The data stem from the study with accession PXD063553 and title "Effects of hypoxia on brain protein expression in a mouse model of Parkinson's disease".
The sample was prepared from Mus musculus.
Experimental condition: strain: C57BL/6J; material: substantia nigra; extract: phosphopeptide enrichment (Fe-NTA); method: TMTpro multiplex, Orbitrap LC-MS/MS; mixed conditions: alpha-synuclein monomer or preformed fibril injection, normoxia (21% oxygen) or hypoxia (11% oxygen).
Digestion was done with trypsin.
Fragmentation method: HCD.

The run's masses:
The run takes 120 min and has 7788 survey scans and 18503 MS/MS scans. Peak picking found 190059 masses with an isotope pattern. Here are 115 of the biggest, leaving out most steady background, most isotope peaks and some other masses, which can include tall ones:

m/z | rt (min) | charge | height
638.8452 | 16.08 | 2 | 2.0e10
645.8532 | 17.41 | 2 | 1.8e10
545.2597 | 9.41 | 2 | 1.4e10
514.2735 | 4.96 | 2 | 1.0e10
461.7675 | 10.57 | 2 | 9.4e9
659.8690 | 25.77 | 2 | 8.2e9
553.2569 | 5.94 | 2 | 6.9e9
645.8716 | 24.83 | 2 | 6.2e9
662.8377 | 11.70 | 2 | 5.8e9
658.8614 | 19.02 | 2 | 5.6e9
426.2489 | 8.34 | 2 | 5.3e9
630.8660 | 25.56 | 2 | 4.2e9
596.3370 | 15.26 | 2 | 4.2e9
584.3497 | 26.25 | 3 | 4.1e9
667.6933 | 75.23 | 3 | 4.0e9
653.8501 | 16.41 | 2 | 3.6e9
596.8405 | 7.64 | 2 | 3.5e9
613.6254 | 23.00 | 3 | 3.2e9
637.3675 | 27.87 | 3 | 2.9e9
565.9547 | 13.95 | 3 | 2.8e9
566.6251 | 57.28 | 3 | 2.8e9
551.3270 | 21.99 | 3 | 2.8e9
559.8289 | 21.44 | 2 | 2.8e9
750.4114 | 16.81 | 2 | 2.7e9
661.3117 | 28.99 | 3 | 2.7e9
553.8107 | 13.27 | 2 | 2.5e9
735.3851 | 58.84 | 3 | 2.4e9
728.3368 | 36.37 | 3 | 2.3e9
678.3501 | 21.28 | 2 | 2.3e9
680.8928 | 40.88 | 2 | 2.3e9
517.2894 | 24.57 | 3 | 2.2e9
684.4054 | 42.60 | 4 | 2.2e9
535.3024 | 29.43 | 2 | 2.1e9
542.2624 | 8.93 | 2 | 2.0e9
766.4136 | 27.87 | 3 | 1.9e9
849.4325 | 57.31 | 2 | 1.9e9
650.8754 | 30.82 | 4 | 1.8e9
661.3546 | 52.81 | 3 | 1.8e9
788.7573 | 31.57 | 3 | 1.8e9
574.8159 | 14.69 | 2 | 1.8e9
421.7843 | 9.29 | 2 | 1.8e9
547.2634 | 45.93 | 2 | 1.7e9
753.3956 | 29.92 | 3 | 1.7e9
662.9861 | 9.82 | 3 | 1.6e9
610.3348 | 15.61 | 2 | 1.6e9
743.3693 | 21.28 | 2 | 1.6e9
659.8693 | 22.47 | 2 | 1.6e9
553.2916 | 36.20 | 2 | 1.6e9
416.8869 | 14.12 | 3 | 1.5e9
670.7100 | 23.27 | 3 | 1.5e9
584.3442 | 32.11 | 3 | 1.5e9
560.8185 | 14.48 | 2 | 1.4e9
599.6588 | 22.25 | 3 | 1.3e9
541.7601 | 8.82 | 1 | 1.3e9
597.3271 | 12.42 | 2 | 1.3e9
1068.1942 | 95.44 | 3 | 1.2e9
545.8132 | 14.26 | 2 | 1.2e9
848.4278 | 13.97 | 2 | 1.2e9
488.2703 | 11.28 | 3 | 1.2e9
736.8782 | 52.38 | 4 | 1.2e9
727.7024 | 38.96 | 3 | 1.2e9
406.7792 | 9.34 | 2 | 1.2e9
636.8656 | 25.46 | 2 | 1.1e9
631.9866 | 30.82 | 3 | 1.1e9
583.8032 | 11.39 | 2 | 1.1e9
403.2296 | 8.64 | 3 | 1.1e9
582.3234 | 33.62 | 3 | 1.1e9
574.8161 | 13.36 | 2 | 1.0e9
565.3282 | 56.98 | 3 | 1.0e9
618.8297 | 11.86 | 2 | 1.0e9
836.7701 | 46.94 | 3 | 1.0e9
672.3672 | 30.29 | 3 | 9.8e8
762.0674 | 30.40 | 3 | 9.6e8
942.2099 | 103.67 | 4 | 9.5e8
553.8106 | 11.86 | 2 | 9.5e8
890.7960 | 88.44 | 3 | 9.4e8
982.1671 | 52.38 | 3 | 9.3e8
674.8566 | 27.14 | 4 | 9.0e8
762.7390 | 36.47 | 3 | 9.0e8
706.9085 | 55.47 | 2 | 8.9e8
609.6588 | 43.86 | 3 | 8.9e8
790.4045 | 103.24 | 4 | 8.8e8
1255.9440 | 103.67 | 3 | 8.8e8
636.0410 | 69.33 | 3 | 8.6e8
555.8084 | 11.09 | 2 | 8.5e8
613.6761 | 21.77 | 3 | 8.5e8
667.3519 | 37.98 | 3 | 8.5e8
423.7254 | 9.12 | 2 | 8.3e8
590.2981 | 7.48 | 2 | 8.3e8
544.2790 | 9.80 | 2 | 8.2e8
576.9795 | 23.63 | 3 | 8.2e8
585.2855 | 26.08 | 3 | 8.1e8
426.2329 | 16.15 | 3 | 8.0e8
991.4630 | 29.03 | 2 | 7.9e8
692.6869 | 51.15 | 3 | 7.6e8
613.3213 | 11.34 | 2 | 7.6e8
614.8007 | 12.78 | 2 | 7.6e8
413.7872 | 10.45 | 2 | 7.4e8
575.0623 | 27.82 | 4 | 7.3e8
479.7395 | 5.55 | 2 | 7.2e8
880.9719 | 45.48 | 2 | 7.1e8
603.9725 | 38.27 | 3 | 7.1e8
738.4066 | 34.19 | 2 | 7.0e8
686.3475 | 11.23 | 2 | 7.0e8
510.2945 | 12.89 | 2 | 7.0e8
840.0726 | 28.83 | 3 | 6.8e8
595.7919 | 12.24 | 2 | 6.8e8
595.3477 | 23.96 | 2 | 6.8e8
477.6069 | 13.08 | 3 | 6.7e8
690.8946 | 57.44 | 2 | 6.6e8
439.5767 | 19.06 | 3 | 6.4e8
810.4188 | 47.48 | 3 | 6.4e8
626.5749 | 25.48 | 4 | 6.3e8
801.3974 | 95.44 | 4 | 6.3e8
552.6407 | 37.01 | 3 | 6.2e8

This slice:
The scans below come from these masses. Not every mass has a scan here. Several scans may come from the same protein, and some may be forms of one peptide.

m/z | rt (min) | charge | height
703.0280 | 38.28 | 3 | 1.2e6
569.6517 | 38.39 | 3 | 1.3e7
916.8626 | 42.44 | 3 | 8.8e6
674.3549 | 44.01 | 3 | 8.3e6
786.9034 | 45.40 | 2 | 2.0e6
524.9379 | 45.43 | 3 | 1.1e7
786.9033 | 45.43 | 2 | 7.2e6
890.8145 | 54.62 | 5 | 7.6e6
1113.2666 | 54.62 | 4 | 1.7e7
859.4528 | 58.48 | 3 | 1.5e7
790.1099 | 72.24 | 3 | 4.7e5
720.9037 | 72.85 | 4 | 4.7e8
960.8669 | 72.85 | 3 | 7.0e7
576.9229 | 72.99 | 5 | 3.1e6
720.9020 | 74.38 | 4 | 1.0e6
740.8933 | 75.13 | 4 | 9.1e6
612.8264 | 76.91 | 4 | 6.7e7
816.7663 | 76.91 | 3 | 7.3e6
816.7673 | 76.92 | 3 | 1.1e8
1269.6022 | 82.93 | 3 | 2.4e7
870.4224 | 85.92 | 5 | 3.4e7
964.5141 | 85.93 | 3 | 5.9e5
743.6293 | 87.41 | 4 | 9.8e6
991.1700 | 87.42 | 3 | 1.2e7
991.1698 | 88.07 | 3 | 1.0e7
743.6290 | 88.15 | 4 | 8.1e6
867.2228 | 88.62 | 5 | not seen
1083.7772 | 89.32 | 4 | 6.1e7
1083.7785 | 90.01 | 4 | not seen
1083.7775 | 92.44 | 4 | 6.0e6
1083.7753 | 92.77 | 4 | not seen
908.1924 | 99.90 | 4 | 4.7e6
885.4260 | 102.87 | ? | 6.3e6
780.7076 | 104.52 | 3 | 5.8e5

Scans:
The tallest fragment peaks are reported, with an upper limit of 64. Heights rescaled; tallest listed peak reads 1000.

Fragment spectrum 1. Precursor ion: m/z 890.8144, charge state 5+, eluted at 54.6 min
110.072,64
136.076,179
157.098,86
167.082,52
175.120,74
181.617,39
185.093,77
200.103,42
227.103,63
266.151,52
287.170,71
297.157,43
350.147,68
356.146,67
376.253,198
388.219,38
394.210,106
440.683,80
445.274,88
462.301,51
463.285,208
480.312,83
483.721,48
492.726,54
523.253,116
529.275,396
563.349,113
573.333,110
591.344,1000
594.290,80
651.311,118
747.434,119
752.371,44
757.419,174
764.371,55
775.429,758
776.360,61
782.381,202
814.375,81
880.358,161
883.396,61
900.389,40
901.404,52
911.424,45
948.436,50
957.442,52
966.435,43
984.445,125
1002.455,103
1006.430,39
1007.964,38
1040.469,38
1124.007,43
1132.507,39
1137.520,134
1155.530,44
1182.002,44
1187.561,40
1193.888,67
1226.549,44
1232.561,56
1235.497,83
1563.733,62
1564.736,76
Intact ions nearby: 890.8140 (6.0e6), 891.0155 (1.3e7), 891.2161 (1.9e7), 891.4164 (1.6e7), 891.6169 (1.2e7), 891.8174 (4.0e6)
Ion assignments: 175.120 y1, 529.275 y4, 880.358 y7, 440.683 y7^2+, 1235.497 y10, 376.253 b1, 463.285 b2, 591.344 b3, 775.429 b5, 782.381 y7-H3PO4, 911.424 y8-H3PO4, 1040.469 y9-H3PO4, 1137.520 y10-H3PO4, 1563.733 y14-H3PO4, 1132.507 y20-H3PO4^2+, 445.274 b2-H2O, 573.333 b3-H2O, 757.419 b5-H2O, 563.349 a3, 747.434 a5, 157.098 int(PS-CO), 167.082 int(PS-H2O), 185.093 int(PS), 200.103 int(AQ), 227.103 int(PE), 266.151 int(PPA), 297.157 int(PAQ), 350.147 int(PDH), 356.146 int(PEE), 394.210 int(PPAQ), 523.253 int(PPAQE), 594.290 int(PPAQEA), 110.072 Imm-H, 136.076 Imm-Y, 1564.736 y14-H3PO4 M+1
Potential peptides:
#1 (+304.21)-ASQPSPPAQEAGYSTLAQSYTPDHPSELPEEPSS(+79.97)PQER (likely)
#2 (+304.21)-ASQPSPPAQEAGYSTLAQSYTPDHPSELPEEPS(+79.97)SPQER (unlikely)
The peaks do not settle the modification site.
Source protein: Microtubule-associated protein 2 (Map2, P20357)

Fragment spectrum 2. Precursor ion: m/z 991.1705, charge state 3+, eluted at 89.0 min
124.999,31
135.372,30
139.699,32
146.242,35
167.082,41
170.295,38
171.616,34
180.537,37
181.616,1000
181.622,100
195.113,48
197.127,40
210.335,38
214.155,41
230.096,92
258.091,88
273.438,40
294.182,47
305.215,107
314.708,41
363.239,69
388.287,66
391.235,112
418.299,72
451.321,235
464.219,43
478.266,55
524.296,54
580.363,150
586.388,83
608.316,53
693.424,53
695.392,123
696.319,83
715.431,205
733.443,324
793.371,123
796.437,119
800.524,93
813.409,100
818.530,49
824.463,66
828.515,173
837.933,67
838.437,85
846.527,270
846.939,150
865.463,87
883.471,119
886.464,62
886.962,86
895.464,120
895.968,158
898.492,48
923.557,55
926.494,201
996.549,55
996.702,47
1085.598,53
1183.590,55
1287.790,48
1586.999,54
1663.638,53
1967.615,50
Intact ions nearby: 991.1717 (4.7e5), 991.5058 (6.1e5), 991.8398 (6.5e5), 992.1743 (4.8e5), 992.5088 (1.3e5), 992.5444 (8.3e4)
Ion assignments: 451.321 y1, 580.363 y2, 695.392 y3, 796.437 y4, 883.471 y5, 996.549 y6, 418.299 b1, 813.409 b4, 926.494 b5, 865.463 y5-H2O, 586.388 b3-H3PO4, 715.431 b4-H3PO4, 828.515 b5-H3PO4, 1085.598 b7-H3PO4, 294.182 int(PPV), 391.235 int(PPPV), 478.266 int(PPPVS), 305.215 whole tag
Potential peptides:
#1 (+304.21)-LS(+79.97)VEIPC(+57.02)PPPVSEADLSTDEK(+304.21) (confident)
Source protein: Microtubule-associated protein 2 (Map2, P20357)

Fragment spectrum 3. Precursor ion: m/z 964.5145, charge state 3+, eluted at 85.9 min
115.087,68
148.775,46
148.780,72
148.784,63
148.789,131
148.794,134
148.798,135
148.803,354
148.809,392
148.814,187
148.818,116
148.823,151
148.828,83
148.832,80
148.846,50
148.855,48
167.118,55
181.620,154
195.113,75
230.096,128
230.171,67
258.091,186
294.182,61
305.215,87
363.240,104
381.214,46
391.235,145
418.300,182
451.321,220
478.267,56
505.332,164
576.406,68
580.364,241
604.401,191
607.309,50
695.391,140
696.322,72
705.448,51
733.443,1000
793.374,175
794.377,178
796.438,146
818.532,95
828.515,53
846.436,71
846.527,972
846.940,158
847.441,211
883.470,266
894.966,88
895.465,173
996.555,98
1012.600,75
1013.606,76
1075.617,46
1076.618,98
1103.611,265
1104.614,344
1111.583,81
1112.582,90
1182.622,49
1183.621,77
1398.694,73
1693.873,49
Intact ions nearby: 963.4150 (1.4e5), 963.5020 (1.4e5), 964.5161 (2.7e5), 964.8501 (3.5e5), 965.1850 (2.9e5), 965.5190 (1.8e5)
Against scan 2, the neutral mass is about 79.97 Da lighter. Shared peaks include that scan's b1, y1, y2, y3, y4, y5 and y6. Shifted by that mass: scan 2's b4 to 733.443, b5 to 846.527.
Ion assignments: 451.321 y1, 580.364 y2, 695.391 y3, 796.438 y4, 883.470 y5, 996.555 y6, 1111.583 y7, 1182.622 y8, 1398.694 y10, 846.436 y13^2+, 894.966 y14^2+, 418.300 b1, 505.332 b2, 604.401 b3, 733.443 b4, 846.527 b5, 1103.611 b7, 828.515 b5-H2O, 576.406 a3, 705.448 a4, 818.532 a5, 1075.617 a7, 167.118 int(PP-CO), 195.113 int(PP), 230.096 int(PC(+57.02)-CO), 258.091 int(PC(+57.02)), 294.182 int(PPV), 381.214 int(PPVS), 391.235 int(PPPV), 478.267 int(PPPVS), 607.309 int(PPPVSE), 305.215 whole tag, 895.465 y14^2+ M+1, 1104.614 b7 M+1, 1112.582 y7 M+1
Potential peptides:
#1 (+304.21)-LSVEIPC(+57.02)PPPVSEADLSTDEK(+304.21) (confident)
Source protein: Microtubule-associated protein 2 (Map2, P20357)

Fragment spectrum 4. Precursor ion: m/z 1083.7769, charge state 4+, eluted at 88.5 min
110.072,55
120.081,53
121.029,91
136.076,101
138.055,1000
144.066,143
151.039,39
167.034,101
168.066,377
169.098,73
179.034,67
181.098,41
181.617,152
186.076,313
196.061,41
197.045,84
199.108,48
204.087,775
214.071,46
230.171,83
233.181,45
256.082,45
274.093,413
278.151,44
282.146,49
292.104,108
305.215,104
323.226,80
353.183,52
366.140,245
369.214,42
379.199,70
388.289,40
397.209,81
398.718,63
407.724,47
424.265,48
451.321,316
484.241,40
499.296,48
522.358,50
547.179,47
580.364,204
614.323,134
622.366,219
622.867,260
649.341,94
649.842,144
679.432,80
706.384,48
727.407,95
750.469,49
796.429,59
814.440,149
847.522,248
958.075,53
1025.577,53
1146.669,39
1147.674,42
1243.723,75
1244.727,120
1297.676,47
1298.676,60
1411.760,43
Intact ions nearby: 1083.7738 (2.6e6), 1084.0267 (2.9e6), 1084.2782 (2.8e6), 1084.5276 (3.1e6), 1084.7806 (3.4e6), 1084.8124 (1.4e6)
Ion assignments: 451.321 y1, 580.364 y2, 679.432 y3, 750.469 y4, 847.522 y5, 424.265 y5^2+, 1146.669 y8, 1243.723 y9, 622.366 y9^2+, 499.296 b2, 614.323 b3, 727.407 b4, 814.440 b5, 407.724 b5^2+, 1297.676 b10, 649.341 b10^2+, 796.429 b5-H2O, 398.718 b5-H2O^2+, 369.214 int(SPLA), 397.209 int(PPTT), 484.241 int(PLASD), 110.072 Imm-H, 136.076 Imm-Y, 305.215 whole tag, 622.867 y9^2+ M+1, 649.842 b10^2+ M+1, 1147.674 y8 M+1, 1298.676 b10 M+1
Potential peptides:
#1 (+304.21)-GHDLSPLASDILTNTS(+79.97)GSMDEGDDYLPPTTPAVEK(+304.21) (unlikely)
#2 (+304.21)-GHDLSPLASDILTNTSGS(+79.97)MDEGDDYLPPTTPAVEK(+304.21) (unlikely)
#3 (+304.21)-GHDLSPLASDILT(+79.97)NTSGSMDEGDDYLPPTTPAVEK(+304.21) (unlikely)
#4 (+304.21)-GHDLSPLASDILTNTSGSMDEGDDY(+79.97)LPPTTPAVEK(+304.21) (unlikely)
The peaks do not settle the modification site.
Source protein: Microtubule-associated protein 2 (Map2, P20357), if the peptide is right

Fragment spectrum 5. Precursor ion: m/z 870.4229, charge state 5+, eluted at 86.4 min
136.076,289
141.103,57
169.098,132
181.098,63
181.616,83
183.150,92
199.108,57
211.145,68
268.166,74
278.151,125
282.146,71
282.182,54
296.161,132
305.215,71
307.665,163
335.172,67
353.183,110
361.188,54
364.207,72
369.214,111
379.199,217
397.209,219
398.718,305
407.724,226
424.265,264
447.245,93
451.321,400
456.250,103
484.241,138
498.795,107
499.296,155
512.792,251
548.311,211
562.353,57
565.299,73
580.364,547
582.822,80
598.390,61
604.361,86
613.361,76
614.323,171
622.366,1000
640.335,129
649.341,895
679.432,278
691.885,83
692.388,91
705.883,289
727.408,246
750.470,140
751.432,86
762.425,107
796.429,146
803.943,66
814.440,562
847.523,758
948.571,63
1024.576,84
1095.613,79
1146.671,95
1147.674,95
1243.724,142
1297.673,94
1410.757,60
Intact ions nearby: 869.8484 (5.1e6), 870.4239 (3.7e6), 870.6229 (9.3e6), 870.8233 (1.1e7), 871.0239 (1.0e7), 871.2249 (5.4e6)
Ion assignments: 451.321 y1, 580.364 y2, 679.432 y3, 750.470 y4, 847.523 y5, 424.265 y5^2+, 948.571 y6, 1146.671 y8, 1243.724 y9, 622.366 y9^2+, 499.296 b2, 614.323 b3, 307.665 b3^2+, 727.408 b4, 364.207 b4^2+, 814.440 b5, 407.724 b5^2+, 456.250 b6^2+, 1024.576 b7, 512.792 b7^2+, 1095.613 b8, 548.311 b8^2+, 1297.673 b10, 649.341 b10^2+, 1410.757 b11, 705.883 b11^2+, 762.425 b12^2+, 562.353 y2-H2O, 613.361 y9-H2O^2+, 751.432 y11-H2O^2+, 796.429 b5-H2O, 398.718 b5-H2O^2+, 447.245 b6-H2O^2+, 582.822 b9-H2O^2+, 640.335 b10-H2O^2+, 803.943 b13-H3PO4^2+, 141.103 int(PA-CO), 169.098 int(PA), 181.098 int(PT-H2O), 183.150 int(PL-CO), 199.108 int(PT), 211.145 int(PL), 268.166 int(PAV), 278.151 int(PPT-H2O), 282.182 int(PLA), 296.161 int(PPT), 369.214 int(SPLA), 397.209 int(PPTT), 484.241 int(PLASD), 565.299 int(PPTTPA), 136.076 Imm-Y, 305.215 whole tag, 1147.674 y8 M+1
Potential peptides:
#1 (+304.21)-GHDLSPLASDILT(+79.97)NTSGSM(+15.99)DEGDDYLPPTTPAVEK(+304.21) (possible)
#2 (+304.21)-GHDLSPLASDILTNTS(+79.97)GSM(+15.99)DEGDDYLPPTTPAVEK(+304.21) (unlikely)
#3 (+304.21)-GHDLSPLASDILTNTSGS(+79.97)M(+15.99)DEGDDYLPPTTPAVEK(+304.21) (unlikely)
#4 (+304.21)-GHDLSPLASDILTNT(+79.97)SGSM(+15.99)DEGDDYLPPTTPAVEK(+304.21) (unlikely)
The peaks do not settle the modification site.
Source protein: Microtubule-associated protein 2 (Map2, P20357)

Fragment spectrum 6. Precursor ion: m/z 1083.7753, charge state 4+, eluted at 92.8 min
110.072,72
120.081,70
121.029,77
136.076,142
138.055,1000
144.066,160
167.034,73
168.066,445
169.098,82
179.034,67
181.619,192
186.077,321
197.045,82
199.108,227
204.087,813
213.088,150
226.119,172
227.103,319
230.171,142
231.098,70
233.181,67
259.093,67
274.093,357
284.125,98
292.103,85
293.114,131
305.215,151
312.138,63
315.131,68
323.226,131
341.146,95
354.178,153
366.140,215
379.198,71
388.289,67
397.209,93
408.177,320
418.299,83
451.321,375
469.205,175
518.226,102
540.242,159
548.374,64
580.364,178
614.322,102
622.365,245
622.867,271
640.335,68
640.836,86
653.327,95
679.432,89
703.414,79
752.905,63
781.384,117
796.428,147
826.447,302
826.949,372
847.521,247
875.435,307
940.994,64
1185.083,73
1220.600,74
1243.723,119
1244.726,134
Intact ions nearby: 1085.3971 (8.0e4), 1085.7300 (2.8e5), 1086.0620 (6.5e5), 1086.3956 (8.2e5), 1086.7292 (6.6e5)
Ion assignments: 451.321 y1, 580.364 y2, 679.432 y3, 847.521 y5, 1243.723 y9, 622.365 y9^2+, 614.322 b3, 796.428 b5-H3PO4, 640.335 b10-H3PO4^2+, 110.072 Imm-H, 136.076 Imm-Y, 305.215 whole tag, 622.867 y9^2+ M+1, 640.836 b10-H3PO4^2+ M+1, 1244.726 y9 M+1
Potential peptides:
#1 (+304.21)-GHDLS(+79.97)PLASDILTNTSGSMDEGDDYLPPTTPAVEK(+304.21) (possible)
Source protein: Microtubule-associated protein 2 (Map2, P20357), if the peptide is right

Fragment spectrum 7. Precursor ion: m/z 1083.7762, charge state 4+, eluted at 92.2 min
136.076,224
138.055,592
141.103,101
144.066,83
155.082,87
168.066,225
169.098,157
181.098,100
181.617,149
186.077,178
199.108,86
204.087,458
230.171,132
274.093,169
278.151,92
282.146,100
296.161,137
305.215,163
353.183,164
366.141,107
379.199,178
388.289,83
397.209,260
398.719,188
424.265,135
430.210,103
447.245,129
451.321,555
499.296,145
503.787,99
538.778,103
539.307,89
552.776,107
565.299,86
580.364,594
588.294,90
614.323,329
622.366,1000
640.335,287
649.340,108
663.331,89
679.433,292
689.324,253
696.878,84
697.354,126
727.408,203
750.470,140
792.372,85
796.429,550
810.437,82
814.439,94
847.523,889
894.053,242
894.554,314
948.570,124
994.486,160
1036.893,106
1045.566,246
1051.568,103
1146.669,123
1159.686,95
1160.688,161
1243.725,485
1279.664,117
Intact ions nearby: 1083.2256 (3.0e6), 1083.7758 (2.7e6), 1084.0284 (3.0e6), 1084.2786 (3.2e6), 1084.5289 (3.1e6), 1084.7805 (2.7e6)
Ion assignments: 451.321 y1, 580.364 y2, 679.433 y3, 750.470 y4, 847.523 y5, 424.265 y5^2+, 948.570 y6, 1146.669 y8, 1243.725 y9, 622.366 y9^2+, 499.296 b2, 614.323 b3, 727.408 b4, 552.776 b7^2+, 588.294 b8^2+, 689.324 b10^2+, 796.429 b5-H3PO4, 398.719 b5-H3PO4^2+, 447.245 b6-H3PO4^2+, 503.787 b7-H3PO4^2+, 539.307 b8-H3PO4^2+, 1279.664 b10-H3PO4, 640.335 b10-H3PO4^2+, 696.878 b11-H3PO4^2+, 141.103 int(PA-CO), 169.098 int(PA), 181.098 int(PT-H2O), 199.108 int(PT), 278.151 int(PPT-H2O), 296.161 int(PPT), 397.209 int(PPTT), 565.299 int(PPTTPA), 136.076 Imm-Y, 305.215 whole tag
Potential peptides:
#1 (+304.21)-GHDLS(+79.97)PLASDILTNTSGSMDEGDDYLPPTTPAVEK(+304.21) (confident)
Source protein: Microtubule-associated protein 2 (Map2, P20357)

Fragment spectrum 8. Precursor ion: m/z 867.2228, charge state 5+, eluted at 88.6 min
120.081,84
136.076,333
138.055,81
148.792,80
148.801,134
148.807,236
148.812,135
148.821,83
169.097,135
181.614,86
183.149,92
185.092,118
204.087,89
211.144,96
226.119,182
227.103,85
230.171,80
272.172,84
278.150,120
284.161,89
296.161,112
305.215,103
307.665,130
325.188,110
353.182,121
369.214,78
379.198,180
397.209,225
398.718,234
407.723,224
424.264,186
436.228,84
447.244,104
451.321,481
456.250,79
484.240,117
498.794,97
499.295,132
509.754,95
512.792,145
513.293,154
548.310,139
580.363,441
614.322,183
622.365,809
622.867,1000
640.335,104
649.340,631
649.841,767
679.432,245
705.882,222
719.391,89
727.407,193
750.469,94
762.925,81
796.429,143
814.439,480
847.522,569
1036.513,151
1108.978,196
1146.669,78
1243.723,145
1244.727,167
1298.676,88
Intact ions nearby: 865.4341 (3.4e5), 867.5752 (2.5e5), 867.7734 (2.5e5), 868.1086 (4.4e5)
Ion assignments: 451.321 y1, 580.363 y2, 679.432 y3, 750.469 y4, 847.522 y5, 424.264 y5^2+, 1146.669 y8, 1243.723 y9, 622.365 y9^2+, 499.295 b2, 614.322 b3, 307.665 b3^2+, 727.407 b4, 814.439 b5, 407.723 b5^2+, 456.250 b6^2+, 512.792 b7^2+, 548.310 b8^2+, 649.340 b10^2+, 705.882 b11^2+, 796.429 b5-H2O, 398.718 b5-H2O^2+, 447.244 b6-H2O^2+, 640.335 b10-H2O^2+, 169.097 int(PA), 183.149 int(PL-CO), 185.092 int(SP), 211.144 int(PL), 278.150 int(PPT-H2O), 296.161 int(PPT), 369.214 int(SPLA), 397.209 int(PPTT), 484.240 int(PLASD), 136.076 Imm-Y, 305.215 whole tag, 513.293 b7^2+ M+1, 622.867 y9^2+ M+1, 649.841 b10^2+ M+1, 1244.727 y9 M+1
Potential peptides:
#1 (+304.21)-GHDLSPLASDILTNTS(+79.97)GSMDEGDDYLPPTTPAVEK(+304.21) (unlikely)
#2 (+304.21)-GHDLSPLASDILTNTSGS(+79.97)MDEGDDYLPPTTPAVEK(+304.21) (unlikely)
#3 (+304.21)-GHDLSPLASDILTNTSGSMDEGDDY(+79.97)LPPTTPAVEK(+304.21) (unlikely)
#4 (+304.21)-GHDLSPLASDILT(+79.97)NTSGSMDEGDDYLPPTTPAVEK(+304.21) (unlikely)
The peaks do not settle the modification site.
Source protein: Microtubule-associated protein 2 (Map2, P20357), if the peptide is right

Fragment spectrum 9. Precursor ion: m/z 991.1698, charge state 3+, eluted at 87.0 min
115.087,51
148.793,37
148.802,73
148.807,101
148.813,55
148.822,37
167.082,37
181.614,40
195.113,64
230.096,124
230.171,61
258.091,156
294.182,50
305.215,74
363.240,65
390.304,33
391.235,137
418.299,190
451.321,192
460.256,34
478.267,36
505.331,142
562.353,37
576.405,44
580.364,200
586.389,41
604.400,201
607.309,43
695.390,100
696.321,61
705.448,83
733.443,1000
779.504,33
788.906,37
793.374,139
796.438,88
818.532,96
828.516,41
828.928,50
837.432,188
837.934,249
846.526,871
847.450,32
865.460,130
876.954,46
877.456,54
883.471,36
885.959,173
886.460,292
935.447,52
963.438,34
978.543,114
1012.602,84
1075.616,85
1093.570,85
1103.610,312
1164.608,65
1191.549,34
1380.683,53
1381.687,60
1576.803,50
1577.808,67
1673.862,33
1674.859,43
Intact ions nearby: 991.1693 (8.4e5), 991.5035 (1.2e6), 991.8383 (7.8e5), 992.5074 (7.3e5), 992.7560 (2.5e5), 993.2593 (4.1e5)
Same precursor as scan 2, but 2 min earlier. A modification may sit on another residue here, which would move the fragments between the two sites. Recurring here: scan 2's b1, y1, y2, y3 and y4.
Ion assignments: 451.321 y1, 580.364 y2, 695.390 y3, 796.438 y4, 963.438 y5, 1191.549 y7, 696.321 y9^2+, 418.299 b1, 505.331 b2, 604.400 b3, 733.443 b4, 846.526 b5, 1103.610 b7, 562.353 y2-H2O, 865.460 y5-H3PO4, 978.543 y6-H3PO4, 1093.570 y7-H3PO4, 1164.608 y8-H3PO4, 1380.683 y10-H3PO4, 1576.803 y12-H3PO4, 788.906 y12-H3PO4^2+, 1673.862 y13-H3PO4, 837.432 y13-H3PO4^2+, 885.959 y14-H3PO4^2+, 586.389 b3-H2O, 828.516 b5-H2O, 390.304 a1, 576.405 a3, 705.448 a4, 818.532 a5, 1075.616 a7, 195.113 int(PP), 230.096 int(PC(+57.02)-CO), 258.091 int(PC(+57.02)), 294.182 int(PPV), 391.235 int(PPPV), 478.267 int(PPPVS), 607.309 int(PPPVSE), 305.215 whole tag, 837.934 y13-H3PO4^2+ M+1, 886.460 y14-H3PO4^2+ M+1, 1381.687 y10-H3PO4 M+1, 1577.808 y12-H3PO4 M+1, 1674.859 y13-H3PO4 M+1
Potential peptides:
#1 (+304.21)-LSVEIPC(+57.02)PPPVSEADLS(+79.97)TDEK(+304.21) (confident)
Source protein: Microtubule-associated protein 2 (Map2, P20357)

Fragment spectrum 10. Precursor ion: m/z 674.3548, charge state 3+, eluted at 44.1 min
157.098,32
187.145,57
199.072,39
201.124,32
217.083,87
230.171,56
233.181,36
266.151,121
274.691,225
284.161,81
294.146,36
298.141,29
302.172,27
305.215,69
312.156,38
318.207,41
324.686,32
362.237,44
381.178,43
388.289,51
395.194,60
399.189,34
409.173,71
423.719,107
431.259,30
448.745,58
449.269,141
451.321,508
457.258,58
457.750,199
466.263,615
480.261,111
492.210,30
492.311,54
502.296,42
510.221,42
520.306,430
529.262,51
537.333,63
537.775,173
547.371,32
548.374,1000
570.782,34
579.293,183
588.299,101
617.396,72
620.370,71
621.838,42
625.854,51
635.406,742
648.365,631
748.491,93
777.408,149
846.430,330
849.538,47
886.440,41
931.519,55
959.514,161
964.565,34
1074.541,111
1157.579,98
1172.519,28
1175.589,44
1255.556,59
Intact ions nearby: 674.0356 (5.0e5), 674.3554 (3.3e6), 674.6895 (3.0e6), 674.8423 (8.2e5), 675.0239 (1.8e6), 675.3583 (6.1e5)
Ion assignments: 451.321 y1, 548.374 y2, 274.691 y2^2+, 635.406 y3, 318.207 y3^2+, 748.491 y4, 849.538 y5, 964.565 y6, 362.237 b1, 449.269 b2, 520.306 b3, 648.365 b4, 777.408 b5, 1172.519 b8, 617.396 y3-H2O, 431.259 b2-H2O, 502.296 b3-H2O, 846.430 b6-H3PO4, 959.514 b7-H3PO4, 1074.541 b8-H3PO4, 1175.589 b9-H3PO4, 1255.556 b9-H2O, 492.311 a3, 620.370 a4, 199.072 int(DT-H2O), 201.124 int(IS), 217.083 int(DT), 284.161 int(TIS-H2O), 302.172 int(TIS), 305.215 whole tag
Potential peptides:
#1 (+304.21)-GSAQES(+79.97)LDTISPK(+304.21) (confident)
Source protein: Microtubule-associated protein 2 (Map2, P20357)

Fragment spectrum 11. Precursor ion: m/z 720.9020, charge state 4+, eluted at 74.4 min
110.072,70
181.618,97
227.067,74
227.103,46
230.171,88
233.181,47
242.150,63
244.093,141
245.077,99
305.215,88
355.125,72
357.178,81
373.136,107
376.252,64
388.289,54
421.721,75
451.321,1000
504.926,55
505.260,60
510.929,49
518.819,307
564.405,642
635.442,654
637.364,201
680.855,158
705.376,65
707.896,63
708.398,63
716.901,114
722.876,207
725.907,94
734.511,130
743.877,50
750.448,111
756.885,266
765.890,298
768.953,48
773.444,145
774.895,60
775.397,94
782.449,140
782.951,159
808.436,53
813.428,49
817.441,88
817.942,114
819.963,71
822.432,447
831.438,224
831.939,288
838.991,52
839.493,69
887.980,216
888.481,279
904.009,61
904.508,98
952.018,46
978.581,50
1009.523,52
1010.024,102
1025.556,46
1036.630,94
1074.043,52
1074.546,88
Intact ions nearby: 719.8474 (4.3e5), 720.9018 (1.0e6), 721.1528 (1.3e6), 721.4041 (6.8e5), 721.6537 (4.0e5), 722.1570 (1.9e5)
Ion assignments: 451.321 y1, 564.405 y2, 635.442 y3, 734.511 y4, 978.581 y6, 680.855 b6^2+, 774.895 b8^2+, 831.438 b9^2+, 887.980 b10^2+, 1009.523 b12^2+, 1074.043 b13^2+, 1036.630 b4-H3PO4, 518.819 b4-H3PO4^2+, 725.907 b8-H3PO4^2+, 765.890 b8-H2O^2+, 782.449 b9-H3PO4^2+, 822.432 b9-H2O^2+, 838.991 b10-H3PO4^2+, 227.067 int(DE-H2O), 227.103 int(PE), 242.150 int(IQ), 244.093 int(QD), 245.077 int(DE), 355.125 int(QDE-H2O), 357.178 int(IQD), 373.136 int(QDE), 305.215 whole tag, 775.397 b8^2+ M+1, 782.951 b9-H3PO4^2+ M+1, 831.939 b9^2+ M+1, 839.493 b10-H3PO4^2+ M+1, 888.481 b10^2+ M+1, 1010.024 b12^2+ M+1, 1074.546 b13^2+ M+1
Potential peptides:
#1 (+304.21)-K(+304.21)ETS(+79.97)PETSLIQDEVALK(+304.21) (probable)
#2 (+304.21)-K(+304.21)ET(+79.97)SPETSLIQDEVALK(+304.21) (unlikely)
The peaks do not settle the modification site.
Source protein: Microtubule-associated protein 2 (Map2, P20357)

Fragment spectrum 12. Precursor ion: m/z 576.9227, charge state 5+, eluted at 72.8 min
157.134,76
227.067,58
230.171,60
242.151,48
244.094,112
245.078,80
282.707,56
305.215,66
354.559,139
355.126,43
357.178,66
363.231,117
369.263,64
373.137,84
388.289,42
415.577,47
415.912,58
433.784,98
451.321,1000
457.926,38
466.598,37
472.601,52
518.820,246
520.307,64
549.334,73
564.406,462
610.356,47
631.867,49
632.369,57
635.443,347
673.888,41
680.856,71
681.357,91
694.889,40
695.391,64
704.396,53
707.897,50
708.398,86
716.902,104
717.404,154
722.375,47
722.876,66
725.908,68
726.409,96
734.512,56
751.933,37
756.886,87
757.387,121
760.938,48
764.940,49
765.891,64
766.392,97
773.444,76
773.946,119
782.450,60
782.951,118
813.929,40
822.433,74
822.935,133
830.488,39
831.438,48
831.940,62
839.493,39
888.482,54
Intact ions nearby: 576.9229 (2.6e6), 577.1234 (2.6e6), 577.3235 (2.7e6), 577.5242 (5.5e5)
Same neutral mass as scan 11, in a different charge state, but 2 min earlier. Recurring here: scan 11's b6^2+, b9^2+, y1, y2, y3 and y4.
Ion assignments: 451.321 y1, 564.406 y2, 282.707 y2^2+, 635.443 y3, 734.512 y4, 369.263 b1^2+, 433.784 b2^2+, 680.856 b6^2+, 831.438 b9^2+, 518.820 b4-H3PO4^2+, 631.867 b6-H3PO4^2+, 722.375 b7-H2O^2+, 725.908 b8-H3PO4^2+, 765.891 b8-H2O^2+, 782.450 b9-H3PO4^2+, 822.433 b9-H2O^2+, 227.067 int(DE-H2O), 242.151 int(IQ), 244.094 int(QD), 245.078 int(DE), 355.126 int(QDE-H2O), 357.178 int(IQD), 373.137 int(QDE), 305.215 whole tag, 632.369 b6-H3PO4^2+ M+1, 681.357 b6^2+ M+1, 722.876 b7-H2O^2+ M+1, 726.409 b8-H3PO4^2+ M+1, 766.392 b8-H2O^2+ M+1, 822.935 b9-H2O^2+ M+1, 831.940 b9^2+ M+1
Potential peptides:
#1 (+304.21)-K(+304.21)ETS(+79.97)PETSLIQDEVALK(+304.21) (probable)
#2 (+304.21)-K(+304.21)ET(+79.97)SPETSLIQDEVALK(+304.21) (unlikely)
The peaks do not settle the modification site.
Source protein: Microtubule-associated protein 2 (Map2, P20357)

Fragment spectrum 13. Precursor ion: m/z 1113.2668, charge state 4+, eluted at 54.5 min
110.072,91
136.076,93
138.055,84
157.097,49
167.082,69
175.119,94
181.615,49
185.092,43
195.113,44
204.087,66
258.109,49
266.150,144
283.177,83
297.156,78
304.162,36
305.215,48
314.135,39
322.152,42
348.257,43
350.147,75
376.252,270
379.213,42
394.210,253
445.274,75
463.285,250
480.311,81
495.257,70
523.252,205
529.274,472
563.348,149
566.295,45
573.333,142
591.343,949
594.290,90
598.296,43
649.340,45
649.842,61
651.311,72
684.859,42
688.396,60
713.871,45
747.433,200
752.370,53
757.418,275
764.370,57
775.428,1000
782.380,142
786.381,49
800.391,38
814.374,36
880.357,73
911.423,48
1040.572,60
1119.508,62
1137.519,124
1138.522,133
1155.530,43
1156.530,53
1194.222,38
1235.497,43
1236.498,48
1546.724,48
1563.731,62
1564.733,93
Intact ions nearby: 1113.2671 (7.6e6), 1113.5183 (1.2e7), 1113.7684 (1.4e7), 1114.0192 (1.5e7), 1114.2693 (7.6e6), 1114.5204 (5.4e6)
Ion assignments: 175.119 y1, 304.162 y2, 529.274 y4, 880.357 y7, 1235.497 y10, 376.252 b1, 463.285 b2, 591.343 b3, 688.396 b4, 775.428 b5, 1040.572 b8, 598.296 y5-H3PO4, 782.380 y7-H3PO4, 911.423 y8-H3PO4, 1137.519 y10-H3PO4, 1563.731 y14-H3PO4, 445.274 b2-H2O, 573.333 b3-H2O, 757.418 b5-H2O, 348.257 a1, 563.348 a3, 747.433 a5, 157.097 int(PS-CO), 167.082 int(PS-H2O), 185.092 int(PS), 195.113 int(PP), 258.109 int(QE), 266.150 int(PPA), 297.156 int(PAQ), 314.135 int(TPD), 322.152 int(HPS), 350.147 int(PDH), 394.210 int(PPAQ), 523.252 int(PPAQE), 594.290 int(PPAQEA), 110.072 Imm-H, 136.076 Imm-Y, 305.215 whole tag, 1138.522 y10-H3PO4 M+1, 1236.498 y10 M+1, 1564.733 y14-H3PO4 M+1
Potential peptides:
#1 (+304.21)-ASQPSPPAQEAGYSTLAQSYTPDHPSELPEEPSS(+79.97)PQER (probable)
Source protein: Microtubule-associated protein 2 (Map2, P20357)

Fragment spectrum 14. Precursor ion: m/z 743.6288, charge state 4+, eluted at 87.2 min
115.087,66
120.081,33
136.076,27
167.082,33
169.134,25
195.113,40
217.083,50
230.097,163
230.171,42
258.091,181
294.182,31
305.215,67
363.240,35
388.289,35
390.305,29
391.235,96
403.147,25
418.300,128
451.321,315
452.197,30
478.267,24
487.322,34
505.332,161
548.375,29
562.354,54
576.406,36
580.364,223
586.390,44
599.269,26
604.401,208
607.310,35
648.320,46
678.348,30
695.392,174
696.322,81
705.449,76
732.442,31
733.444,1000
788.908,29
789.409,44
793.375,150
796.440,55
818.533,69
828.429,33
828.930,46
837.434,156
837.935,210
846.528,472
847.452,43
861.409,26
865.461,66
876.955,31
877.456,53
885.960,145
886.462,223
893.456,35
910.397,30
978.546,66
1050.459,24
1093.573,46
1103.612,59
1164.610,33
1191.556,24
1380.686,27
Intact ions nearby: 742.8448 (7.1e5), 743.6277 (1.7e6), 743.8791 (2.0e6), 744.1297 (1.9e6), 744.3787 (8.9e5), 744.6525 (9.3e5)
The same neutral mass as scan 9, at another charge and at about the same time. Recurring here: scan 9's b5, b7, y1, y2, y3, y4, y7 and y9^2+.
Ion assignments: 451.321 y1, 580.364 y2, 695.392 y3, 796.440 y4, 1191.556 y7, 696.322 y9^2+, 418.300 b1, 505.332 b2, 604.401 b3, 733.444 b4, 846.528 b5, 1103.612 b7, 562.354 y2-H2O, 865.461 y5-H3PO4, 978.546 y6-H3PO4, 1093.573 y7-H3PO4, 1164.610 y8-H3PO4, 1380.686 y10-H3PO4, 788.908 y12-H3PO4^2+, 837.434 y13-H3PO4^2+, 885.960 y14-H3PO4^2+, 487.322 b2-H2O, 586.390 b3-H2O, 390.305 a1, 576.406 a3, 705.449 a4, 818.533 a5, 195.113 int(PP), 217.083 int(SE), 230.097 int(PC(+57.02)-CO), 258.091 int(PC(+57.02)), 294.182 int(PPV), 391.235 int(PPPV), 403.147 int(SEAD), 452.197 int(PC(+57.02)PP), 478.267 int(PPPVS), 599.269 int(PVSEAD), 607.310 int(PPPVSE), 648.320 int(PC(+57.02)PPPV), 305.215 whole tag, 789.409 y12-H3PO4^2+ M+1, 837.935 y13-H3PO4^2+ M+1, 886.462 y14-H3PO4^2+ M+1
Potential peptides:
#1 (+304.21)-LSVEIPC(+57.02)PPPVSEADLS(+79.97)TDEK(+304.21) (confident)
Source protein: Microtubule-associated protein 2 (Map2, P20357)

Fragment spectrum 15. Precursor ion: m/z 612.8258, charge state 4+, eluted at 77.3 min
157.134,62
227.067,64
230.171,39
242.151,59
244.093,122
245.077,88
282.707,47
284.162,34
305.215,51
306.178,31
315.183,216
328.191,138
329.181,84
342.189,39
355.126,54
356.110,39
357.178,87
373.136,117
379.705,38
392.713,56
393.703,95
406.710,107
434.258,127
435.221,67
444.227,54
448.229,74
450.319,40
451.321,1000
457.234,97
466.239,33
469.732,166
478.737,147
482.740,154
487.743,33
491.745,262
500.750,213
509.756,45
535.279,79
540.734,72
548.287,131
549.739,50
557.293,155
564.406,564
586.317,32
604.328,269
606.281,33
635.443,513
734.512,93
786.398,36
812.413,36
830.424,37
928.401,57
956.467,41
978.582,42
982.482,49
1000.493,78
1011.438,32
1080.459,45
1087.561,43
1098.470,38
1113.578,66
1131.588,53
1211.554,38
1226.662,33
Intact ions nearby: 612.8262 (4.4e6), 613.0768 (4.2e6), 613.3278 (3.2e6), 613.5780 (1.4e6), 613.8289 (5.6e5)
Compared with scan 12, this peptide measures about 432.30 Da lighter. The peaks in common include that scan's y1, y2, y2^2+, y3 and y4.
Ion assignments: 451.321 y1, 564.406 y2, 282.707 y2^2+, 635.443 y3, 734.512 y4, 978.582 y6, 434.258 b1, 928.401 b5, 604.328 b3-H3PO4, 830.424 b5-H3PO4, 1011.438 b6-H2O, 1098.470 b7-H2O, 1131.588 b8-H3PO4, 1211.554 b8-H2O, 227.067 int(DE-H2O), 242.151 int(IQ), 244.093 int(QD), 245.077 int(DE), 355.126 int(QDE-H2O), 357.178 int(IQD), 373.136 int(QDE), 305.215 whole tag
Potential peptides:
#1 (+304.21)-ETS(+79.97)PETSLIQDEVALK(+304.21) (probable)
#2 (+304.21)-ET(+79.97)SPETSLIQDEVALK(+304.21) (unlikely)
The peaks do not settle the modification site.
Source protein: Microtubule-associated protein 2 (Map2, P20357)

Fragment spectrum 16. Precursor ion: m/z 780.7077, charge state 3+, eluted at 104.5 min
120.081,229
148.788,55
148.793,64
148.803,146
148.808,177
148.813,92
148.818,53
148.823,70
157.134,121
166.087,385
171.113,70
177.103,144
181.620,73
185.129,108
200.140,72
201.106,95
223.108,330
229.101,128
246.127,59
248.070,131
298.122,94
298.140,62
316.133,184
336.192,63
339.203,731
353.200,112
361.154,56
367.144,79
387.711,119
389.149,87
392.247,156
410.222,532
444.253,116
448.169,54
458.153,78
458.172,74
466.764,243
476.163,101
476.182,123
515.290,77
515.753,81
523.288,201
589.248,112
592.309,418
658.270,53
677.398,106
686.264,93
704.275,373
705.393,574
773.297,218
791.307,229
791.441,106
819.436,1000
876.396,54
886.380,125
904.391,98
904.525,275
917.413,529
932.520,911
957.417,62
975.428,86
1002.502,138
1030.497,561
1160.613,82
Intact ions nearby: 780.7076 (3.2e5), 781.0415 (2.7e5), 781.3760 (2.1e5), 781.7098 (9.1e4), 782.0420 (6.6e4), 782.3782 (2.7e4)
Ion assignments: 166.087 y1, 223.108 y2, 336.192 y3, 392.247 b1, 523.288 b2, 917.413 b5, 1030.497 b6, 592.309 b3-H3PO4, 705.393 b4-H3PO4, 819.436 b5-H3PO4, 932.520 b6-H3PO4, 1160.613 b8-H3PO4, 1002.502 a6, 157.134 int(IA-CO), 171.113 int(LG), 185.129 int(IA), 201.106 int(PM-CO), 229.101 int(PM), 248.070 int(SC(+57.02)), 298.122 int(PMS-H2O), 316.133 int(PMS), 361.154 int(SC(+57.02)L), 389.149 int(C(+57.02)LD), 476.163 int(PMSC(+57.02)), 476.182 int(SC(+57.02)LD), 589.248 int(PMSC(+57.02)L), 704.275 int(PMSC(+57.02)LD), 120.081 Imm-F
Potential peptides:
#1 (+304.21)-SMS(+79.97)INLPMSC(+57.02)LDSIALGF (confident)
Source protein: Microtubule-associated protein 2 (Map2, P20357)

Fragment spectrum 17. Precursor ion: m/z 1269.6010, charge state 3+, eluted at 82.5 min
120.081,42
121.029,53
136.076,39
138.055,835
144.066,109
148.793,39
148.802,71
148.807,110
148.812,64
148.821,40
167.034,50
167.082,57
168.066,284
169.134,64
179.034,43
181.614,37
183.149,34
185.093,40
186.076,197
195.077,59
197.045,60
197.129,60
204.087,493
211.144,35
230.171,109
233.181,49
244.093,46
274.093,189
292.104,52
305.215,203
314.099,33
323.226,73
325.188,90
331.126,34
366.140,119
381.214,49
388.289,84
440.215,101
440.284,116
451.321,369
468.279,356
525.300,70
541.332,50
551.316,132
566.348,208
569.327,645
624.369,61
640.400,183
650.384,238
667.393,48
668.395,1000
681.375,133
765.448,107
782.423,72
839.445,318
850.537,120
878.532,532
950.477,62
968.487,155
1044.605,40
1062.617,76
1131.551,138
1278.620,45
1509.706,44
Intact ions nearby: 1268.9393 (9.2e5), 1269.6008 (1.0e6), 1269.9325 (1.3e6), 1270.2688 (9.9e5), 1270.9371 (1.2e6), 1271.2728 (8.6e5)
Ion assignments: 451.321 y1, 566.348 y2, 681.375 y3, 782.423 y4, 839.445 y5, 968.487 y6, 1131.551 y7, 1278.620 y8, 1509.706 y11, 468.279 b1, 569.327 b2, 668.395 b3, 765.448 b4, 878.532 b5, 1062.617 b7, 950.477 y6-H2O, 551.316 b2-H2O, 650.384 b3-H2O, 1044.605 b7-H2O, 440.284 a1, 541.332 a2, 640.400 a3, 850.537 a5, 167.082 int(PS-H2O), 169.134 int(VP-CO), 183.149 int(PL-CO), 185.093 int(PS), 197.129 int(VP), 211.144 int(PL), 244.093 int(QD), 325.188 int(PVQ), 331.126 int(QDS), 381.214 int(PSPV), 440.215 int(PVQD), 120.081 Imm-F, 136.076 Imm-Y, 305.215 whole tag
Potential peptides:
#1 (+304.21)-YTVPLPSPVQDSENLS(+79.97)GESGSFYEGTDDK(+304.21) (possible)
#2 (+304.21)-YTVPLPSPVQDS(+79.97)ENLSGESGSFYEGTDDK(+304.21) (unlikely)
#3 (+304.21)-YTVPLPS(+79.97)PVQDSENLSGESGSFYEGTDDK(+304.21) (unlikely)
The peaks do not settle the modification site.
Source protein: Microtubule-associated protein 2 (Map2, P20357)

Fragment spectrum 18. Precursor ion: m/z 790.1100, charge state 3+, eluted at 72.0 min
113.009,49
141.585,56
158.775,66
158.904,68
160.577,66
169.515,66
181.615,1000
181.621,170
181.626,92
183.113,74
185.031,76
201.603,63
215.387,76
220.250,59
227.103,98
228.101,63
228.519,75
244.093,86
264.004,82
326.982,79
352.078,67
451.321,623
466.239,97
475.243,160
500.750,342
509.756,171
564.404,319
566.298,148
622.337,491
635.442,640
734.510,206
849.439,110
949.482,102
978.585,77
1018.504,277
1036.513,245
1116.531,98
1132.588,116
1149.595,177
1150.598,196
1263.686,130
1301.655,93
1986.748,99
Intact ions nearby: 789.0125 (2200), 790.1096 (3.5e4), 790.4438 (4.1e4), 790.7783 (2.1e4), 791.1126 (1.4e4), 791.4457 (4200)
Compared with scan 15, this peptide measures about 79.97 Da lighter. Shared peaks include scan 15's y1, y2, y3, y4 and y6.
Ion assignments: 451.321 y1, 564.404 y2, 635.442 y3, 734.510 y4, 978.585 y6, 622.337 b3, 949.482 b6, 1036.513 b7, 1149.595 b8, 1018.504 b7-H2O, 227.103 int(PE), 244.093 int(QD), 1150.598 b8 M+1
Potential peptides:
#1 (+304.21)-ETSPETSLIQDEVALK(+304.21) (confident)
Source protein: Microtubule-associated protein 2 (Map2, P20357)

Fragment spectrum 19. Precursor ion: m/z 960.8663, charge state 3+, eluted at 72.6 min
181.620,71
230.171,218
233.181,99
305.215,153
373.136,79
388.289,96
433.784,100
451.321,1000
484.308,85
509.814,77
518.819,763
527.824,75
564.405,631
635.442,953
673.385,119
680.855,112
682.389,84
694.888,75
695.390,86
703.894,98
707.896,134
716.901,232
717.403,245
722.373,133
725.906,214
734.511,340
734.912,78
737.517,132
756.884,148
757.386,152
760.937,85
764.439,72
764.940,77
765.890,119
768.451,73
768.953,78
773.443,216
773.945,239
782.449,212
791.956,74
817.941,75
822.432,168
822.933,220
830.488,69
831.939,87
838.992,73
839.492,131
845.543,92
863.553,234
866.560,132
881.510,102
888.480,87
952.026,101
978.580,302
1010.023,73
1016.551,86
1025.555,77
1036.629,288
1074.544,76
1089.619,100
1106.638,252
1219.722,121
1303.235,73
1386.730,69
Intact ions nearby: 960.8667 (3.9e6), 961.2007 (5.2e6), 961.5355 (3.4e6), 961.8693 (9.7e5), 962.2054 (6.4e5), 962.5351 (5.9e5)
The same neutral mass as scan 12, at another charge and at about the same time. Recurring here: scan 12's b2^2+, b6^2+, y1, y2, y3 and y4.
Ion assignments: 451.321 y1, 564.405 y2, 635.442 y3, 734.511 y4, 863.553 y5, 978.580 y6, 1106.638 y7, 1219.722 y8, 737.517 b1, 866.560 b2, 433.784 b2^2+, 484.308 b3^2+, 680.855 b6^2+, 845.543 y5-H2O, 1089.619 y7-NH3, 1036.629 b4-H3PO4, 518.819 b4-H3PO4^2+, 682.389 b7-H3PO4^2+, 722.373 b7-H2O^2+, 725.906 b8-H3PO4^2+, 765.890 b8-H2O^2+, 782.449 b9-H3PO4^2+, 822.432 b9-H2O^2+, 838.992 b10-H3PO4^2+, 373.136 int(QDE), 305.215 whole tag, 822.933 b9-H2O^2+ M+1, 839.492 b10-H3PO4^2+ M+1
Potential peptides:
#1 (+304.21)-K(+304.21)ETS(+79.97)PETSLIQDEVALK(+304.21) (confident)
Source protein: Microtubule-associated protein 2 (Map2, P20357)

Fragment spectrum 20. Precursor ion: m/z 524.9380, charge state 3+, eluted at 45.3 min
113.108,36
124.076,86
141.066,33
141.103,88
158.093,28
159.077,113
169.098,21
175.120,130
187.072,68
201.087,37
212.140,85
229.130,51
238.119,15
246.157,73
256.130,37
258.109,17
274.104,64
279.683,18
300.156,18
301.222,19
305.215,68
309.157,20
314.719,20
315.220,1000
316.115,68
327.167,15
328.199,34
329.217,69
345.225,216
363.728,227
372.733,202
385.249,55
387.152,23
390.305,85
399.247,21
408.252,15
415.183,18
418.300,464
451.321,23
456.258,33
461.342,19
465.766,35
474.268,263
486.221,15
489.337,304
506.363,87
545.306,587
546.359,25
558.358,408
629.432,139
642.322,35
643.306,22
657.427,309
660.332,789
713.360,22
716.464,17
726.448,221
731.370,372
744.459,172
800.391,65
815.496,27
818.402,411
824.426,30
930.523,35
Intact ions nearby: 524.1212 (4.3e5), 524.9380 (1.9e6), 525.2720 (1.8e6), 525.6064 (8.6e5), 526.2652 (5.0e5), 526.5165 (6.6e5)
Ion assignments: 175.120 y1, 246.157 y2, 345.225 y3, 474.268 y4, 545.306 y5, 660.332 y6, 731.370 y7, 818.402 y8, 418.300 b1, 489.337 b2, 158.093 y1-NH3, 229.130 y2-NH3, 328.199 y3-NH3, 456.258 y4-H2O, 642.322 y6-H2O, 643.306 y6-NH3, 713.360 y7-H2O, 800.391 y8-H2O, 558.358 b3-H3PO4, 657.427 b4-H3PO4, 744.459 b5-H3PO4, 824.426 b5-H2O, 815.496 b6-H3PO4, 930.523 b7-H3PO4, 390.305 a1, 461.342 a2, 141.066 int(SA-H2O), 159.077 int(SA), 187.072 int(AD), 201.087 int(AE), 258.109 int(ADA), 274.104 int(SAD), 300.156 int(AEV), 316.115 int(DAE), 387.152 int(ADAE), 415.183 int(DAEV), 305.215 whole tag
Potential peptides:
#1 (+304.21)-LAS(+79.97)VSADAEVAR (confident)
Source protein: Microtubule-associated protein 2 (Map2, P20357)

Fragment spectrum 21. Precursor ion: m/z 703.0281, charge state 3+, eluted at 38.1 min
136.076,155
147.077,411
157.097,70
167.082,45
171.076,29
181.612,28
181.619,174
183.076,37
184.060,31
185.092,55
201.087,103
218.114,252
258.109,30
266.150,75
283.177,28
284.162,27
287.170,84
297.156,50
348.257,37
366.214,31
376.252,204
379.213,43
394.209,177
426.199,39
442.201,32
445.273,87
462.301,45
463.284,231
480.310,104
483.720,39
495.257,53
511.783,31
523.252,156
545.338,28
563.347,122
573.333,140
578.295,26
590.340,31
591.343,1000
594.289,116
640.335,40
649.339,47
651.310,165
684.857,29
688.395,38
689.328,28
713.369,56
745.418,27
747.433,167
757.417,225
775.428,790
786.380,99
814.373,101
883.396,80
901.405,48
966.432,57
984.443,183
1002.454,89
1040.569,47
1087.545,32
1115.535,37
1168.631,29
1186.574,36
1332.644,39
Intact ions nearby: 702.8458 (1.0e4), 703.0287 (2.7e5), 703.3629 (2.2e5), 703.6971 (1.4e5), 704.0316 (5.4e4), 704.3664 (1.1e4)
Against scan 13, the neutral mass is about 2342.98 Da lighter. Recurring here: that scan's b1, b2, b3, b4, b5 and b8.
Ion assignments: 147.077 y1, 218.114 y2, 1332.644 y13, 376.252 b1, 463.284 b2, 591.343 b3, 688.395 b4, 775.428 b5, 1040.569 b8, 1168.631 b9, 201.087 y2-NH3, 445.273 b2-H2O, 573.333 b3-H2O, 757.417 b5-H2O, 348.257 a1, 563.347 a3, 747.433 a5, 157.097 int(PS-CO), 167.082 int(PS-H2O), 185.092 int(PS), 258.109 int(QE), 266.150 int(PPA), 297.156 int(PAQ), 394.209 int(PPAQ), 426.199 int(PAQE), 523.252 int(PPAQE), 578.295 int(PSPPAQ), 594.289 int(PPAQEA), 136.076 Imm-Y
Potential peptides:
#1 (+304.21)-ASQPSPPAQEAGYSTLAQ (confident)
Source protein: Microtubule-associated protein 2 (Map2, P20357)

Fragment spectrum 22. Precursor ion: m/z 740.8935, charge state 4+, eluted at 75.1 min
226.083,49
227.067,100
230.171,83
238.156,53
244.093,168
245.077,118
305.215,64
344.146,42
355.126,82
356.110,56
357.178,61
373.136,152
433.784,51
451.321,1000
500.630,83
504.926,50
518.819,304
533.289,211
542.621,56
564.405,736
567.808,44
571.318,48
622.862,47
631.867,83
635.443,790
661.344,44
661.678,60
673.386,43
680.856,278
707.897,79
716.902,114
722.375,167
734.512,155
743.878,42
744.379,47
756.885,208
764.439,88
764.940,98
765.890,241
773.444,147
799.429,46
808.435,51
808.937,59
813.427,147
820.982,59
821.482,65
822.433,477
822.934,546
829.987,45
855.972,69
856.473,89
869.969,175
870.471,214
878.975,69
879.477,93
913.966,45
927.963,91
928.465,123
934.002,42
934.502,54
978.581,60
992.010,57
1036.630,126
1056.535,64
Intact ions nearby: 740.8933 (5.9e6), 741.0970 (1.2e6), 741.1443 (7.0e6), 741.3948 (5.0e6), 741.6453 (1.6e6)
Compared with scan 11, the neutral mass is about 79.97 Da heavier. Shared peaks include that scan's b6^2+, y1, y2, y3, y4 and y6. Shifted by that mass, divided by the ion's charge: scan 11's b10^2+ to 927.963.
Ion assignments: 451.321 y1, 564.405 y2, 635.443 y3, 734.512 y4, 978.581 y6, 433.784 b2^2+, 567.808 b4^2+, 680.856 b6^2+, 927.963 b10^2+, 1036.630 b4-H3PO4, 518.819 b4-H3PO4^2+, 631.867 b6-H3PO4^2+, 722.375 b7-H3PO4^2+, 765.890 b8-H3PO4^2+, 822.433 b9-H3PO4^2+, 878.975 b10-H3PO4^2+, 227.067 int(DE-H2O), 244.093 int(QD), 245.077 int(DE), 344.146 int(DEV), 355.126 int(QDE-H2O), 357.178 int(IQD), 373.136 int(QDE), 305.215 whole tag, 822.934 b9-H3PO4^2+ M+1, 879.477 b10-H3PO4^2+ M+1, 928.465 b10^2+ M+1
Potential peptides:
#1 (+304.21)-K(+304.21)ETS(+79.97)PET(+79.97)SLIQDEVALK(+304.21) (likely)
#2 (+304.21)-K(+304.21)ETS(+79.97)PETS(+79.97)LIQDEVALK(+304.21) (unlikely)
#3 (+304.21)-K(+304.21)ET(+79.97)SPET(+79.97)SLIQDEVALK(+304.21) (unlikely)
The peaks do not settle the modification site.
Source protein: Microtubule-associated protein 2 (Map2, P20357)

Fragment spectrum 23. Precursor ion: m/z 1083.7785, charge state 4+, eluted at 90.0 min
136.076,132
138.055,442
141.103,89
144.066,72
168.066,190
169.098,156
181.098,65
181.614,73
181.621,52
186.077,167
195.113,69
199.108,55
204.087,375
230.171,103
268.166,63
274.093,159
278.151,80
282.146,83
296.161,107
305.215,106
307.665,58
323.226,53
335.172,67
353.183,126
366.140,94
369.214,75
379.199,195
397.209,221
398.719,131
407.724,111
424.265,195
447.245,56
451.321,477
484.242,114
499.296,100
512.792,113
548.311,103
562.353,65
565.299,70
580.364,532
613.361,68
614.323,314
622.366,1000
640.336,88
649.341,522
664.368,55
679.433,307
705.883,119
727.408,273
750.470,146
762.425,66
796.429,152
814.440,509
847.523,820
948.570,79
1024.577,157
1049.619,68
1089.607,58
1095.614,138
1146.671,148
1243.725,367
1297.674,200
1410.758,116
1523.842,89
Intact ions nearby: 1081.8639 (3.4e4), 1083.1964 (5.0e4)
Ion assignments: 451.321 y1, 580.364 y2, 679.433 y3, 750.470 y4, 847.523 y5, 424.265 y5^2+, 948.570 y6, 1049.619 y7, 1146.671 y8, 1243.725 y9, 622.366 y9^2+, 499.296 b2, 614.323 b3, 307.665 b3^2+, 727.408 b4, 814.440 b5, 407.724 b5^2+, 1024.577 b7, 512.792 b7^2+, 1095.614 b8, 548.311 b8^2+, 1297.674 b10, 649.341 b10^2+, 1410.758 b11, 705.883 b11^2+, 1523.842 b12, 762.425 b12^2+, 562.353 y2-H2O, 613.361 y9-H2O^2+, 796.429 b5-H2O, 398.719 b5-H2O^2+, 447.245 b6-H2O^2+, 640.336 b10-H2O^2+, 141.103 int(PA-CO), 169.098 int(PA), 181.098 int(PT-H2O), 195.113 int(PP), 199.108 int(PT), 268.166 int(PAV), 278.151 int(PPT-H2O), 296.161 int(PPT), 369.214 int(SPLA), 397.209 int(PPTT), 484.242 int(PLASD), 565.299 int(PPTTPA), 136.076 Imm-Y, 305.215 whole tag
Potential peptides:
#1 (+304.21)-GHDLSPLASDILTNTS(+79.97)GSMDEGDDYLPPTTPAVEK(+304.21) (unlikely)
#2 (+304.21)-GHDLSPLASDILTNTSGS(+79.97)MDEGDDYLPPTTPAVEK(+304.21) (unlikely)
#3 (+304.21)-GHDLSPLASDILT(+79.97)NTSGSMDEGDDYLPPTTPAVEK(+304.21) (unlikely)
#4 (+304.21)-GHDLSPLASDILTNT(+79.97)SGSMDEGDDYLPPTTPAVEK(+304.21) (unlikely)
The peaks do not settle the modification site.
Source protein: Microtubule-associated protein 2 (Map2, P20357)

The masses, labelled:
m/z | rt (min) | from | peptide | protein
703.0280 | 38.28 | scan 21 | (+304.21)-ASQPSPPAQEAGYSTLAQ | Map2
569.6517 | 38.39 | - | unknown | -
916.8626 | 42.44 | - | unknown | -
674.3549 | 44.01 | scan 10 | (+304.21)-GSAQES(+79.97)LDTISPK(+304.21) | Map2
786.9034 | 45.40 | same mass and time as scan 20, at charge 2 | (+304.21)-LAS(+79.97)VSADAEVAR | Map2
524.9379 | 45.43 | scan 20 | (+304.21)-LAS(+79.97)VSADAEVAR | Map2
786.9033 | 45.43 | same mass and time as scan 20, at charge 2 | (+304.21)-LAS(+79.97)VSADAEVAR | Map2
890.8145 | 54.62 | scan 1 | (+304.21)-ASQPSPPAQEAGYSTLAQSYTPDHPSELPEEPSS(+79.97)PQER (site uncertain) | Map2
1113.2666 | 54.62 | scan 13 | (+304.21)-ASQPSPPAQEAGYSTLAQSYTPDHPSELPEEPSS(+79.97)PQER | Map2
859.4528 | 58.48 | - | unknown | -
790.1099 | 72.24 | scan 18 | (+304.21)-ETSPETSLIQDEVALK(+304.21) | Map2
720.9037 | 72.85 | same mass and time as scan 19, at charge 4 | (+304.21)-K(+304.21)ETS(+79.97)PETSLIQDEVALK(+304.21) | Map2
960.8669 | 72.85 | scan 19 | (+304.21)-K(+304.21)ETS(+79.97)PETSLIQDEVALK(+304.21) | Map2
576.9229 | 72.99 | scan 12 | (+304.21)-K(+304.21)ETS(+79.97)PETSLIQDEVALK(+304.21) (site uncertain) | Map2
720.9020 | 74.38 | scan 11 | (+304.21)-K(+304.21)ETS(+79.97)PETSLIQDEVALK(+304.21) (site uncertain) | Map2
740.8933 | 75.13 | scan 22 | (+304.21)-K(+304.21)ETS(+79.97)PET(+79.97)SLIQDEVALK(+304.21) (site uncertain) | Map2
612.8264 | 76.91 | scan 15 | (+304.21)-ETS(+79.97)PETSLIQDEVALK(+304.21) (site uncertain) | Map2
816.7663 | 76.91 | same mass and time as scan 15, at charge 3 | (+304.21)-ETS(+79.97)PETSLIQDEVALK(+304.21) (site uncertain) | Map2
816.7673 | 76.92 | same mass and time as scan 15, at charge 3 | (+304.21)-ETS(+79.97)PETSLIQDEVALK(+304.21) (site uncertain) | Map2
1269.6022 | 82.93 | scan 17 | (+304.21)-YTVPLPSPVQDSENLS(+79.97)GESGSFYEGTDDK(+304.21) (site uncertain) | Map2
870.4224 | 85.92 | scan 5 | (+304.21)-GHDLSPLASDILT(+79.97)NTSGSM(+15.99)DEGDDYLPPTTPAVEK(+304.21) (site uncertain) | Map2
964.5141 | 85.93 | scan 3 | (+304.21)-LSVEIPC(+57.02)PPPVSEADLSTDEK(+304.21) | Map2
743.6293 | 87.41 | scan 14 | (+304.21)-LSVEIPC(+57.02)PPPVSEADLS(+79.97)TDEK(+304.21) | Map2
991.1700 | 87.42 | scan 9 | (+304.21)-LSVEIPC(+57.02)PPPVSEADLS(+79.97)TDEK(+304.21) | Map2
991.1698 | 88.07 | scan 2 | (+304.21)-LS(+79.97)VEIPC(+57.02)PPPVSEADLSTDEK(+304.21) | Map2
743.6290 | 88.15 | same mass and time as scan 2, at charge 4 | (+304.21)-LS(+79.97)VEIPC(+57.02)PPPVSEADLSTDEK(+304.21) | Map2
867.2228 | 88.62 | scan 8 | (+304.21)-GHDLSPLASDILTNTS(+79.97)GSMDEGDDYLPPTTPAVEK(+304.21) (only a guess) | Map2, if the peptide is right
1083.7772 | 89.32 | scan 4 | (+304.21)-GHDLSPLASDILTNTS(+79.97)GSMDEGDDYLPPTTPAVEK(+304.21) (only a guess) | Map2, if the peptide is right
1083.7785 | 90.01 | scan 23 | (+304.21)-GHDLSPLASDILTNTS(+79.97)GSMDEGDDYLPPTTPAVEK(+304.21) (site uncertain) | Map2
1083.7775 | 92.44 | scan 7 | (+304.21)-GHDLS(+79.97)PLASDILTNTSGSMDEGDDYLPPTTPAVEK(+304.21) | Map2
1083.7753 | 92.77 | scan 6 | (+304.21)-GHDLS(+79.97)PLASDILTNTSGSMDEGDDYLPPTTPAVEK(+304.21) (uncertain) | Map2, if the peptide is right
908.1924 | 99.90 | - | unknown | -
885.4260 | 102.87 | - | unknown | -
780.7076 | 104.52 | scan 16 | (+304.21)-SMS(+79.97)INLPMSC(+57.02)LDSIALGF | Map2

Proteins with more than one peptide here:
- Scans 1, 2, 3, 5, 7, 9, 10, 11, 12, 13, 14, 15, 16, 17, 18, 19, 20, 21, 22 and 23: 10 peptides of Microtubule-associated protein 2 (Map2, P20357). These scans cover residues 598-610, 622-659, 700-717, 722-756, 821-832, 877-905 and 1158-1195 of its 1828 residues. Scans 4, 6 and 8 may belong here too.